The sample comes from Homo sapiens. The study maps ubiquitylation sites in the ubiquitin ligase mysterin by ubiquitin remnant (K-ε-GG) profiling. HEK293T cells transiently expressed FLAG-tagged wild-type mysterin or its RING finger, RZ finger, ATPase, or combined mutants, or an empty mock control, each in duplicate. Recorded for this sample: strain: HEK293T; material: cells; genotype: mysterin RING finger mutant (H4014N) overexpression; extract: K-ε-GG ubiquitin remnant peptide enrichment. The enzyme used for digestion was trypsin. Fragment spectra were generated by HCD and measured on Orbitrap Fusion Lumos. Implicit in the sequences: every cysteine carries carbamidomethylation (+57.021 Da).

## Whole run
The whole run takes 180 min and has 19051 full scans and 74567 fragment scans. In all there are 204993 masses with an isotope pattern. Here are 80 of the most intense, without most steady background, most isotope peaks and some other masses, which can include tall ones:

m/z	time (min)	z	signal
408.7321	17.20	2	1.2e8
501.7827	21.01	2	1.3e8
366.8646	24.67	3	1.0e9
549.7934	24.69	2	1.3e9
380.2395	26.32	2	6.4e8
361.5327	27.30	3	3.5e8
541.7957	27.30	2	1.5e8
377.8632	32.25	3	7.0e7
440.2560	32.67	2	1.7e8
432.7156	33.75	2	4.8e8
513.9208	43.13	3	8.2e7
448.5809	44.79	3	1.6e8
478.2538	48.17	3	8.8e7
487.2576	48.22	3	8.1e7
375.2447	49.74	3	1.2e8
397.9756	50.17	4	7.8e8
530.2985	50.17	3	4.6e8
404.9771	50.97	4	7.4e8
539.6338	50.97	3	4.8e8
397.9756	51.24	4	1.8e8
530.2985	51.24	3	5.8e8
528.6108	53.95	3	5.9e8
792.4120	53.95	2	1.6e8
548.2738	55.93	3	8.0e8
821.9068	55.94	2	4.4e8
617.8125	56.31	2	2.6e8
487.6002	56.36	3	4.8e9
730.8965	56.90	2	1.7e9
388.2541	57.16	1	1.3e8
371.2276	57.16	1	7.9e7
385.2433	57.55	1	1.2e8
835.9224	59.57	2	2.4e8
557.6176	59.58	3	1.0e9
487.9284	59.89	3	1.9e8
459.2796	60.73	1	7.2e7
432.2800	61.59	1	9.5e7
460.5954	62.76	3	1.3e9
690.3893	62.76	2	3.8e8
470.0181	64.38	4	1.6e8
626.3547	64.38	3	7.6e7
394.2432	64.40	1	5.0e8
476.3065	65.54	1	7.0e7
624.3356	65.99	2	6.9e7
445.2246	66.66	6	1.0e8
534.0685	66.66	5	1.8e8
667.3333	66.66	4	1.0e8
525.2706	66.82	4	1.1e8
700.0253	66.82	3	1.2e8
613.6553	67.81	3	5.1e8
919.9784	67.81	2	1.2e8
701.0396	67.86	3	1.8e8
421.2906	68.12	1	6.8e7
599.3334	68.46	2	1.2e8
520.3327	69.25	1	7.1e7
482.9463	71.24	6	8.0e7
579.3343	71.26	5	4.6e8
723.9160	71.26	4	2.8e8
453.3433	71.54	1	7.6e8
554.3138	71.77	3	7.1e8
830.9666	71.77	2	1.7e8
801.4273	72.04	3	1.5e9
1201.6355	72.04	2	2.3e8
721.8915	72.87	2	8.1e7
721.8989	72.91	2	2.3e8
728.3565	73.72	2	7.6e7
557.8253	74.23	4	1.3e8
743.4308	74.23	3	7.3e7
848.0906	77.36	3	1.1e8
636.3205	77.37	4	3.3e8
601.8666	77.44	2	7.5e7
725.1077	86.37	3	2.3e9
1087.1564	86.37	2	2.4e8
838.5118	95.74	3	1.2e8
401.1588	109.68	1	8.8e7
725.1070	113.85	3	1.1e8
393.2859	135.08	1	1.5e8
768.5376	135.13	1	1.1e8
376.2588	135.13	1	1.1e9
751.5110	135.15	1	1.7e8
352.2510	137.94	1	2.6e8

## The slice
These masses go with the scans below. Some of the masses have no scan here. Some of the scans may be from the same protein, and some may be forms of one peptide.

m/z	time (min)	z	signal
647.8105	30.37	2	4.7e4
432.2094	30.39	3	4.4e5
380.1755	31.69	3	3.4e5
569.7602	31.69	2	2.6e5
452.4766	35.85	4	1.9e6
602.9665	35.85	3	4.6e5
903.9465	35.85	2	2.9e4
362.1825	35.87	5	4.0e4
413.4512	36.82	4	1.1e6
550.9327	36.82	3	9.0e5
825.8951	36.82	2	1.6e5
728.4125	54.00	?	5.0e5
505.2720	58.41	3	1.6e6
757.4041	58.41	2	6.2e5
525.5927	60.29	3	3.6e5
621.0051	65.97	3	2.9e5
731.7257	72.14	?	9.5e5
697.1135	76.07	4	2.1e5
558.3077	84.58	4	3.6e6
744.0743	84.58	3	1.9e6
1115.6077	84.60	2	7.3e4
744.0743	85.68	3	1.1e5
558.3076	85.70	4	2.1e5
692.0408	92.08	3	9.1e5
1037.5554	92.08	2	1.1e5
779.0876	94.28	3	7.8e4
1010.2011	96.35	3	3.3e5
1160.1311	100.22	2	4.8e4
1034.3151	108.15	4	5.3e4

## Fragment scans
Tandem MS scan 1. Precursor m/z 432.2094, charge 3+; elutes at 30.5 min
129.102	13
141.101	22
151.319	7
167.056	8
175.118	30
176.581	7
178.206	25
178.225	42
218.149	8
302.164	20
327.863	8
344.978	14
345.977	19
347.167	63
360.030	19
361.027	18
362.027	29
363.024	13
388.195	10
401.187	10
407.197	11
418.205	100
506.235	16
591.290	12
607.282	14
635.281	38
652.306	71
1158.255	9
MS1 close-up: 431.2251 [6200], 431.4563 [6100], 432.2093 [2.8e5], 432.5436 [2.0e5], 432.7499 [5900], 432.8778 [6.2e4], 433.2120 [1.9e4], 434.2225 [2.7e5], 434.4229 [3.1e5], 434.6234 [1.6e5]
Peptide call: RFDSEK(gg)AGDR - 99%
From: 26S proteasome regulatory subunit 6A (PSMC3, P17980)
Assigned peaks: y4 (418.205); y3 (347.167); b5 (635.281); y1 (175.118); b4 (506.235); a5 (607.282)

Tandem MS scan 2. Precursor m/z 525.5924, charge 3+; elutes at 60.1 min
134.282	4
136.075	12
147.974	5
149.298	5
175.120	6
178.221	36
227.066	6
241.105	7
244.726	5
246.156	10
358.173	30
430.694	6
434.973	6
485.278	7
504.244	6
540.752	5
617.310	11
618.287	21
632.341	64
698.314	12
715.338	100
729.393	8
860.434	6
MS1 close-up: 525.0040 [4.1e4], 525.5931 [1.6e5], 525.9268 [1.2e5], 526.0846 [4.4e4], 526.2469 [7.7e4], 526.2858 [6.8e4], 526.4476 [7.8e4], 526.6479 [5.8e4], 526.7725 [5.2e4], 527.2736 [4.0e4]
Peptide call: K(gg)IEFPMPNEEAR - 99%
From: 26S proteasome regulatory subunit 6A (PSMC3, P17980)
Assigned peaks: y6 (715.338); b4 (632.341); y6 2+ (358.173); y5 (618.287); y6-NH3 (698.314); y2 (246.156); b5 (729.393); b3 (485.278); b6 (860.434); y4 (504.244); y1 (175.120)

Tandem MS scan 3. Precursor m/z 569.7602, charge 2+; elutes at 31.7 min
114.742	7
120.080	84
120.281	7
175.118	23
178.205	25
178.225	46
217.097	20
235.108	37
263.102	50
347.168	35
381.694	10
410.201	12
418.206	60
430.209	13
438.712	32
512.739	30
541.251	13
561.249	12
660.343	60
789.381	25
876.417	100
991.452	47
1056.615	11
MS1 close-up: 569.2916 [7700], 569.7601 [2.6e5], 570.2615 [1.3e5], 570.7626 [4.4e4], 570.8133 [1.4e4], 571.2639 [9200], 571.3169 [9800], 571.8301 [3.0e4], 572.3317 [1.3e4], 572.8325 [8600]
Against scan 1, this peptide measures about 156.10 Da lighter. Shared peaks include scan 1's y1, y3 and y4.
Peptide call: FDSEK(gg)AGDR - 99%
From: 26S proteasome regulatory subunit 6A (PSMC3, P17980)
Assigned peaks: y7 (876.417); immonium F (120.080); y5 (660.343); y4 (418.206); b2 (263.102); y8 (991.452); a2 (235.108); y3 (347.168); y7 2+ (438.712); y6 (789.381); y1 (175.118); precursor-NH3 2+ (561.249)

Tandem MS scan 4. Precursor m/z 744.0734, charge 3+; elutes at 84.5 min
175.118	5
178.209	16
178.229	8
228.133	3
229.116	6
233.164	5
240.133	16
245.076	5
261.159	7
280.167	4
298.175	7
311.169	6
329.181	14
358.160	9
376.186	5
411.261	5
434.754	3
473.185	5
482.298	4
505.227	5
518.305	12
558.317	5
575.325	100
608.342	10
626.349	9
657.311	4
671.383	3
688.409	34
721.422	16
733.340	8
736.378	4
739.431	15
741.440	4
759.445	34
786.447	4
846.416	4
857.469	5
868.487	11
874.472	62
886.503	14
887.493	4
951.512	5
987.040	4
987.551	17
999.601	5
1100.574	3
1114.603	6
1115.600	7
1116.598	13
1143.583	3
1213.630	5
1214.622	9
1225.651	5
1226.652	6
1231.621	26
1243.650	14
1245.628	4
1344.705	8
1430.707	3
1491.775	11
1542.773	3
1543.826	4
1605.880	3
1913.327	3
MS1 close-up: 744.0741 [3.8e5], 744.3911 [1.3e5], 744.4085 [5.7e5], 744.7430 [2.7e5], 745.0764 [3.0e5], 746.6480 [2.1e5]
Peptide call: EKAPSIIFIDELDAIGTK(gg)R - 99%
From: 26S proteasome regulatory subunit 6A (PSMC3, P17980)
Assigned peaks: y4 (575.325); y7 (874.472); y5 (688.409); y6 (759.445); y10 (1231.621); y8 (987.551); b7-H2O (721.422); b2-H2O (240.133); b7 (739.431); b8 (886.503); b11 (1243.650); b3 (329.181); y9 (1116.598); y3 (518.305); b8-H2O (868.487); y12 (1491.775); b6-H2O (608.342); int. IDE (358.160); b6 (626.349); y11 (1344.705); int. PSI (298.175); precursor 2+ (1115.600); int. IF (261.159); b3-H2O (311.169); int. ID (229.116); b11-H2O iso1 (1226.652); b10 (1114.603); y16 2+ (951.512); y10-H2O (1213.630); int. IF-CO (233.164); b11-H2O (1225.651); int. FIDE (505.227); int. PSII (411.261); int. FID (376.186); int. DELD (473.185); int. DE (245.076); y1 (175.118); y6-H2O (741.440); y17 2+ (987.040); int. PSI-H2O (280.167); b13 2+ (736.378); y5-NH3 (671.383); b8-H2O 2+ (434.754)

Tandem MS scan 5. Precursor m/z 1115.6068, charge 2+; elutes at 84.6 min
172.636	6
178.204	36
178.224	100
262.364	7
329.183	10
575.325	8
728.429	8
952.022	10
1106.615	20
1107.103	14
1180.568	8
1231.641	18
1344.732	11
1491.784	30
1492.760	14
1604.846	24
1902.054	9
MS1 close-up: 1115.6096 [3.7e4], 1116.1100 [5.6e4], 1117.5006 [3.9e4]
The same neutral mass as scan 4, in a different charge state and at about the same time. The peaks in common include that scan's b3, y4, y10, y11 and y12.
Peptide call: EKAPSIIFIDELDAIGTK(gg)R - 90%
From: 26S proteasome regulatory subunit 6A (PSMC3, P17980)
Assigned peaks: y12 (1491.784); y13 (1604.846); precursor-H2O 2+ (1106.615); y10 (1231.641); precursor-NH3 2+ (1107.103); y11 (1344.732); b3 (329.183); y16 (1902.054); y4 (575.325)

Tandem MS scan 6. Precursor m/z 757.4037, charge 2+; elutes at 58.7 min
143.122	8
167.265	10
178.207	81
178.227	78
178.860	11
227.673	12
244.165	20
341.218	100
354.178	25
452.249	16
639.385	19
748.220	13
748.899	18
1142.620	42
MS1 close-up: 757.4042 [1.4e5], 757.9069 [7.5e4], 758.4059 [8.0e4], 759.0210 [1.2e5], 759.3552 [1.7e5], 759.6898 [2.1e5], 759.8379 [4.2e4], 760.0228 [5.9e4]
Peptide call: EK(gg)FENLGIQPPK - 90%
From: 26S proteasome regulatory subunit 6A (PSMC3, P17980)
Assigned peaks: y3 (341.218); y10 (1142.620); b2-H2O (354.178); y2 (244.165); y6 (639.385); precursor-NH3 2+ (748.899); y4-NH3 (452.249)

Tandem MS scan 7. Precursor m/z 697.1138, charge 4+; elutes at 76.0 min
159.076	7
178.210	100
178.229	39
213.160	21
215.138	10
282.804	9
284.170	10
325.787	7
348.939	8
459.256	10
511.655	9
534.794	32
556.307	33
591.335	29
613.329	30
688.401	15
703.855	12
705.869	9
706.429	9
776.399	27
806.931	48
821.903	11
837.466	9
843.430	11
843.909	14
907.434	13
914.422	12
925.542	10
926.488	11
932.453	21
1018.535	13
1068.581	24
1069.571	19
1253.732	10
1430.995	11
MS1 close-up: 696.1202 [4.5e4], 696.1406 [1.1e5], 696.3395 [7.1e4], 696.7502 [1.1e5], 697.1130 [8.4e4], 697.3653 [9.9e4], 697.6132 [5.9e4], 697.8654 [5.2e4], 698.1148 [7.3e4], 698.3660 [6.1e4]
Peptide call: EK(gg)FENLGIQPPK(gg)GVLMYGPPGTGK - 35%; else something else - 65%
From: 26S proteasome regulatory subunit 6A (PSMC3, P17980), if the peptide is right
Assigned peaks: y15 2+ (806.931); y6 (556.307); y7 (613.329); y8 (776.399); b7 (932.453); y20 2+ (1069.571); y9 (907.434); b7-H2O (914.422); y5 (459.256); int. PPK(gg)GVL (706.429)

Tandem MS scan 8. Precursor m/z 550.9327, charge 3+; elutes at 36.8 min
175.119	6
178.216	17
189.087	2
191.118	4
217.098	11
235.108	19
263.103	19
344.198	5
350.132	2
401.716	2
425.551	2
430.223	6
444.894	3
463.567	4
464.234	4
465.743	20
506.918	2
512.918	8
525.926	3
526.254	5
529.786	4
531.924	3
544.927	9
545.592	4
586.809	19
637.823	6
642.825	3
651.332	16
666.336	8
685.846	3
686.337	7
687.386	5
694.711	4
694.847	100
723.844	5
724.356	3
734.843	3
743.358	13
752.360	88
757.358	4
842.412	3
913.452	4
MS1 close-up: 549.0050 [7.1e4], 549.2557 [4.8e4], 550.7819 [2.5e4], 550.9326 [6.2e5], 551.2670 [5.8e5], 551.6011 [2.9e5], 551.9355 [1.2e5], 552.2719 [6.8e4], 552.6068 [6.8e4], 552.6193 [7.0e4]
Relative to scan 3, this peptide measures about 512.27 Da heavier. Shared peaks include that scan's b2 and y1. Moved by the same mass, divided by the ion's charge: scan 3's y7 2+ to 694.847 (y11 2+ here).
Peptide call: FDSEK(gg)AGDREVQR - 99%
From: 26S proteasome regulatory subunit 6A (PSMC3, P17980)
Assigned peaks: y11 2+ (694.847); y12 2+ (752.360); y8 2+ (465.743); b2 (263.103); y9 2+ (586.809); a2 (235.108); y10 2+ (651.332); y12-H2O 2+ (743.358); precursor-H2O 3+ (544.927); y11-NH3 2+ (686.337); y1 (175.119); y7 2+ (430.223); y5 2+ (344.198); y5 (687.386); y11 3+ (463.567); y8-NH3 (913.452); y10-NH3 2+ (642.825); y7-NH3 (842.412); y11-H2O 2+ (685.846); b3 (350.132); y6 2+ (401.716)

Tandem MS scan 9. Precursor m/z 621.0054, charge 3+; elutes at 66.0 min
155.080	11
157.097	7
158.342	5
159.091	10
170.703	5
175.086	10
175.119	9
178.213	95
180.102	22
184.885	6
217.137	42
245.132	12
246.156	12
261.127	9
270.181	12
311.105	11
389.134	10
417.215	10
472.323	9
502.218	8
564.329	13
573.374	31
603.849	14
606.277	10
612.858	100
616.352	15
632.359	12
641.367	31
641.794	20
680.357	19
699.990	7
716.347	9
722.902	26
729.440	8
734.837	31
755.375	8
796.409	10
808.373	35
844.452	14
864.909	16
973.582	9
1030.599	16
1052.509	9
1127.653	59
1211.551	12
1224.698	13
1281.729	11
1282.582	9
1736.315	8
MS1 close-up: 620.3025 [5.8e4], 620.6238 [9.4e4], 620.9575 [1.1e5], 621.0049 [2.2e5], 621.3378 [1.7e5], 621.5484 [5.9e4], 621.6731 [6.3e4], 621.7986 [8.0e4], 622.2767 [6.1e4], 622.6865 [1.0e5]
Peptide call: GVLM(ox)YGPPGTGK(gg)TLLAR - 99%
From: 26S proteasome regulatory subunit 6A (PSMC3, P17980)
Assigned peaks: y11 2+ (612.858); y10 (1127.653); y12 2+ (641.367); y5 (573.374); y13 2+ (722.902); y9 (1030.599); y11-H2O 2+ (603.849); y15-NH3 2+ (844.452); y11 (1224.698); y10 2+ (564.329); y12-H2O 2+ (632.359); y2 (246.156); b3 (270.181); y12 (1281.729); int. M(ox)Y (311.105); int. GP (155.080); b4 (417.215); y14 2+ (796.409); int. LM(ox) (261.127); y8 (973.582); y1 (175.119); b7-H2O (716.347); y4 (472.323); b2 (157.097)

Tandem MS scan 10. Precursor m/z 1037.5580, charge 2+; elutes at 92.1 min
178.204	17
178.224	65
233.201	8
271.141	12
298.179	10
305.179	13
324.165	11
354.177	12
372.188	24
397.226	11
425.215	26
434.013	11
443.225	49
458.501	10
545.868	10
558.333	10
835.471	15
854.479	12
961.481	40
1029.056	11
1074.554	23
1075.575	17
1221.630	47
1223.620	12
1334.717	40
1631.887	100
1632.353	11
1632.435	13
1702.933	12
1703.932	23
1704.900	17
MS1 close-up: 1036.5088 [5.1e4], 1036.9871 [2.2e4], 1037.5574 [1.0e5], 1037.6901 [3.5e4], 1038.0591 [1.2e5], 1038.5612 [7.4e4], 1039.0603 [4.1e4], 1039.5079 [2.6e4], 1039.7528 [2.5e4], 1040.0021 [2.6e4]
Peptide call: EK(gg)APSIIFIDELDAIGTK - 90%
From: 26S proteasome regulatory subunit 6A (PSMC3, P17980)
Assigned peaks: y15 (1631.887); b3 (443.225); y11 (1221.630); y12 (1334.717); y9 (961.481); b3-H2O (425.215); b2 (372.188); y10 (1074.554); y16 iso1 (1703.932); b7-H2O (835.471); y3 (305.179); b2-H2O (354.177); y16 (1702.933); precursor-NH3 2+ (1029.056)

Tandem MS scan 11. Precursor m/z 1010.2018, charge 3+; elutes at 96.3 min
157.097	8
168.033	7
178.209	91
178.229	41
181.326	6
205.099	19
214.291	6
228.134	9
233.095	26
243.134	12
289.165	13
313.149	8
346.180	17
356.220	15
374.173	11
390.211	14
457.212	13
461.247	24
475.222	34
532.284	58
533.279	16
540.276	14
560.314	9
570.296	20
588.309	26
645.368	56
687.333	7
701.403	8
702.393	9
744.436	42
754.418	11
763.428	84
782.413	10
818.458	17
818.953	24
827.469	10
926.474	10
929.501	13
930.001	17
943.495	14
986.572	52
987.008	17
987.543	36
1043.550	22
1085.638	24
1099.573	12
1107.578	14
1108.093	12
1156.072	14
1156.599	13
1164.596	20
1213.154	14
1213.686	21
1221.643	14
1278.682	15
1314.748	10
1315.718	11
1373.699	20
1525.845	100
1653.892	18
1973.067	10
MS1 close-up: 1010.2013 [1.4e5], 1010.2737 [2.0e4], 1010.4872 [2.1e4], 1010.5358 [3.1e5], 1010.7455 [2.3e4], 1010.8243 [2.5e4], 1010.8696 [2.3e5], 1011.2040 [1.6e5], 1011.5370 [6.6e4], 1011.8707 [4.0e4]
Peptide call: TMLELLNQLDGFQPNTQVK(gg)VIAATNR - 99%
From: 26S proteasome regulatory subunit 6A (PSMC3, P17980)
Assigned peaks: y13 (1525.845); y13 2+ (763.428); y5 (532.284); y6 (645.368); y8 (986.572); y7 (744.436); b4 (475.222); b5 (588.309); b2 (233.095); y9 (1085.638); y14-NH3 2+ (818.953); y4 (461.247); y18 2+ (1043.550); y10 (1213.686); b5-H2O (570.296); y20 2+ (1164.596); a2 (205.099); y14 (1653.892); y14-H2O 2+ (818.458); b3 (346.180); y17 2+ (987.008); y16 2+ iso1 (930.001); int. LEL (356.220); y3 (390.211); b8 (943.495); y20-NH3 2+ (1156.072); int. PNTQV (540.276); y19 2+ (1107.578); y2 (289.165); y16 2+ (929.501); b4-H2O (457.212); int. LE (243.134); y13-H2O 2+ (754.418); int. MLE (374.173); b8-NH3 (926.474); y14 2+ (827.469); int. PNTQVK(gg) (782.413); y11 (1314.748); int. LN (228.134); a5 (560.314); b6 (701.403); int. PNT (313.149)

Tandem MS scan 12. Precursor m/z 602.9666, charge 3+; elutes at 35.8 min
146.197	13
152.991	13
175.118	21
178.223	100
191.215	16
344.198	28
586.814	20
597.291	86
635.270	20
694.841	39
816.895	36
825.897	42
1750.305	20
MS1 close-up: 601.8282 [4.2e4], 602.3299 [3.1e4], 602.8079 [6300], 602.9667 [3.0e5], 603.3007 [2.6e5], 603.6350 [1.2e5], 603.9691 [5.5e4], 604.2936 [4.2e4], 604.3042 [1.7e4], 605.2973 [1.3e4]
Against scan 8, this peptide measures about 156.10 Da heavier. The peaks in common include scan 8's y1, y5 2+, y9 2+ and y11 2+.
Peptide call: RFDSEK(gg)AGDREVQR - 90%
From: 26S proteasome regulatory subunit 6A (PSMC3, P17980)
Assigned peaks: precursor-NH3 3+ (597.291); y13 2+ (825.897); y11 2+ (694.841); b13 2+ (816.895); y5 2+ (344.198); y1 (175.118); b5 (635.270); y9 2+ (586.814)

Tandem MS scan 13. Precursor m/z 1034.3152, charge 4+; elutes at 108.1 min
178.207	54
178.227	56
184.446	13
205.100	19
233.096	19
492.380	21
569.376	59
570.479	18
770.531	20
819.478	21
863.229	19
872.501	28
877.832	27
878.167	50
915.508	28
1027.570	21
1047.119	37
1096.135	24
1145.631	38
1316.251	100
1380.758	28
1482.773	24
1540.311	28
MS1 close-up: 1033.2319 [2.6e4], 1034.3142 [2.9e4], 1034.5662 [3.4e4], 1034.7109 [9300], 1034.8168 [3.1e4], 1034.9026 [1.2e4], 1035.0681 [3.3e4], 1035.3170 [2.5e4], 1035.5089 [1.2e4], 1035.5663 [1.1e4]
Peptide call: TMLELLNQLDGFQPNTQVK(gg)VIAATNRVDILDPALLR - 60%; else something else - 40%
From: 26S proteasome regulatory subunit 6A (PSMC3, P17980), if the peptide is right
Assigned peaks: y23 2+ (1316.251); y5 (569.376); y23 3+ iso1 (878.167); y23 3+ (877.832); y19 2+ (1096.135); y15 2+ (819.478); b2 (233.096); a2 (205.100)

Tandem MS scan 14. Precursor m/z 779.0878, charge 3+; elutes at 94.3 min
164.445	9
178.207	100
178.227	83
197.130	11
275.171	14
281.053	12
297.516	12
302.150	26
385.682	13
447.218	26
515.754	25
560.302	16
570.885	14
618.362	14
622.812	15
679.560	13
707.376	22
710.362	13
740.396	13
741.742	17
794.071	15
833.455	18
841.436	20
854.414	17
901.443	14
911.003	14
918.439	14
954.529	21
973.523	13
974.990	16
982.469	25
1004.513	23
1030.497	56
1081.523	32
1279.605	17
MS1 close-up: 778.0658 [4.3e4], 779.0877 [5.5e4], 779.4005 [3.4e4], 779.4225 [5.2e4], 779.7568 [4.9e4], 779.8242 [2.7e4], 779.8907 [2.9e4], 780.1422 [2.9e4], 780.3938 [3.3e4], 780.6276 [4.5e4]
Peptide call: ATFLK(gg)LAGPQLVQM(ox)FIGDGAK - 90%
From: 26S proteasome regulatory subunit 6A (PSMC3, P17980)
Assigned peaks: y10 (1081.523); y5 (447.218); b3-H2O (302.150); y9 (982.469); y7 (707.376); y8 (854.414); y6 (560.302); y3 (275.171); b17 2+ (973.523); y13 2+ (710.362)

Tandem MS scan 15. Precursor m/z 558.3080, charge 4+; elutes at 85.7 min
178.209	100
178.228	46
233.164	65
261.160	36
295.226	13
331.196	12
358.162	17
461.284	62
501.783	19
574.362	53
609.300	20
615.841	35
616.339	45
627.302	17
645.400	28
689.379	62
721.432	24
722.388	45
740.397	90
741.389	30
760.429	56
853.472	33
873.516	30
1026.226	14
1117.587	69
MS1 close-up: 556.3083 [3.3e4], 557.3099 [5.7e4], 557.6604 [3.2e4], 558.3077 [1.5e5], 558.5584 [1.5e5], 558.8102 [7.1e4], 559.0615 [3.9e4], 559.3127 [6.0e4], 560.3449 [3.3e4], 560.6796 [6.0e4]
Peptide call: EK(gg)APSIIFIDELDAIGTKR - 99%
From: 26S proteasome regulatory subunit 6A (PSMC3, P17980)
Assigned peaks: b6 (740.397); y10 (1117.587); int. IF-CO (233.164); y12 2+ (689.379); y4 (461.284); y7 (760.429); y5 (574.362); b6-H2O (722.388); y11 2+ iso1 (616.339); int. IF (261.160); y11 2+ (615.841); b7 (853.472); y8 (873.516); y6 (645.400); b5-H2O (609.300); y9 2+ (501.783); b5 (627.302); int. IDE (358.162)

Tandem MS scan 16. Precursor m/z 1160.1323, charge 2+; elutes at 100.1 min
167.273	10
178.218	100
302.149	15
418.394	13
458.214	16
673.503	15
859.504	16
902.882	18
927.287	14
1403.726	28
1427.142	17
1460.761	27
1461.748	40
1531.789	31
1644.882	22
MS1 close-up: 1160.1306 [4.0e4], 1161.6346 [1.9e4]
Peptide call: ATFLK(gg)LAGPQLVQMFIGDGAK - 60%; else something else - 40%
From: 26S proteasome regulatory subunit 6A (PSMC3, P17980), if the peptide is right
Assigned peaks: y15 (1531.789); y13 (1403.726); y14 (1460.761); y16 (1644.882); b7 (859.504); b3-H2O (302.149)

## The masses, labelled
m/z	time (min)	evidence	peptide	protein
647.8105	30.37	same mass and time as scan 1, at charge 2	RFDSEK(gg)AGDR	PSMC3
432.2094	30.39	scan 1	RFDSEK(gg)AGDR	PSMC3
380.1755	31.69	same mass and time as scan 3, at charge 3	FDSEK(gg)AGDR	PSMC3
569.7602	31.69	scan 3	FDSEK(gg)AGDR	PSMC3
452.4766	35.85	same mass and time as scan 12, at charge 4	RFDSEK(gg)AGDREVQR	PSMC3
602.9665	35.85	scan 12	RFDSEK(gg)AGDREVQR	PSMC3
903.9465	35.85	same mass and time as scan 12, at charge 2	RFDSEK(gg)AGDREVQR	PSMC3
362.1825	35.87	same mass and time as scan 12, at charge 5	RFDSEK(gg)AGDREVQR	PSMC3
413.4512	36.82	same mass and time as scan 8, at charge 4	FDSEK(gg)AGDREVQR	PSMC3
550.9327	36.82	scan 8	FDSEK(gg)AGDREVQR	PSMC3
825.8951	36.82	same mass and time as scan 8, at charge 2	FDSEK(gg)AGDREVQR	PSMC3
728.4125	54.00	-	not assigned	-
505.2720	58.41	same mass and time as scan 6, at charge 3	EK(gg)FENLGIQPPK	PSMC3
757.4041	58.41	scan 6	EK(gg)FENLGIQPPK	PSMC3
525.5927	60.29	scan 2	K(gg)IEFPMPNEEAR	PSMC3
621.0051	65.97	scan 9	GVLM(ox)YGPPGTGK(gg)TLLAR	PSMC3
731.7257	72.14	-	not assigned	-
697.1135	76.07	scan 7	EK(gg)FENLGIQPPK(gg)GVLMYGPPGTGK (only a guess)	PSMC3, if the peptide is right
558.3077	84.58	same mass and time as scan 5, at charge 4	EKAPSIIFIDELDAIGTK(gg)R	PSMC3
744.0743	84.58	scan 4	EKAPSIIFIDELDAIGTK(gg)R	PSMC3
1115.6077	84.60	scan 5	EKAPSIIFIDELDAIGTK(gg)R	PSMC3
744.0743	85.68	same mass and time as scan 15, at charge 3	EK(gg)APSIIFIDELDAIGTKR	PSMC3
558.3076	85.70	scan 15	EK(gg)APSIIFIDELDAIGTKR	PSMC3
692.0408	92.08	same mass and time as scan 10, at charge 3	EK(gg)APSIIFIDELDAIGTK	PSMC3
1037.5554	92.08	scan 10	EK(gg)APSIIFIDELDAIGTK	PSMC3
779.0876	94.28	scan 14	ATFLK(gg)LAGPQLVQM(ox)FIGDGAK	PSMC3
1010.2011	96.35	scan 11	TMLELLNQLDGFQPNTQVK(gg)VIAATNR	PSMC3
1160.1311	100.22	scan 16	ATFLK(gg)LAGPQLVQMFIGDGAK (uncertain)	PSMC3, if the peptide is right
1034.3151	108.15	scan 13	TMLELLNQLDGFQPNTQVK(gg)VIAATNRVDILDPALLR (uncertain)	PSMC3, if the peptide is right

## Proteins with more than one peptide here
- Scans 1, 2, 3, 4, 5, 6, 8, 9, 10, 11, 12, 14 and 15: 11 peptides of 26S proteasome regulatory subunit 6A (PSMC3, P17980). These scans cover residues 210-238, 246-266, 277-334 and 351-362 of its 439 residues. Scans 7, 13 and 16 may belong here too.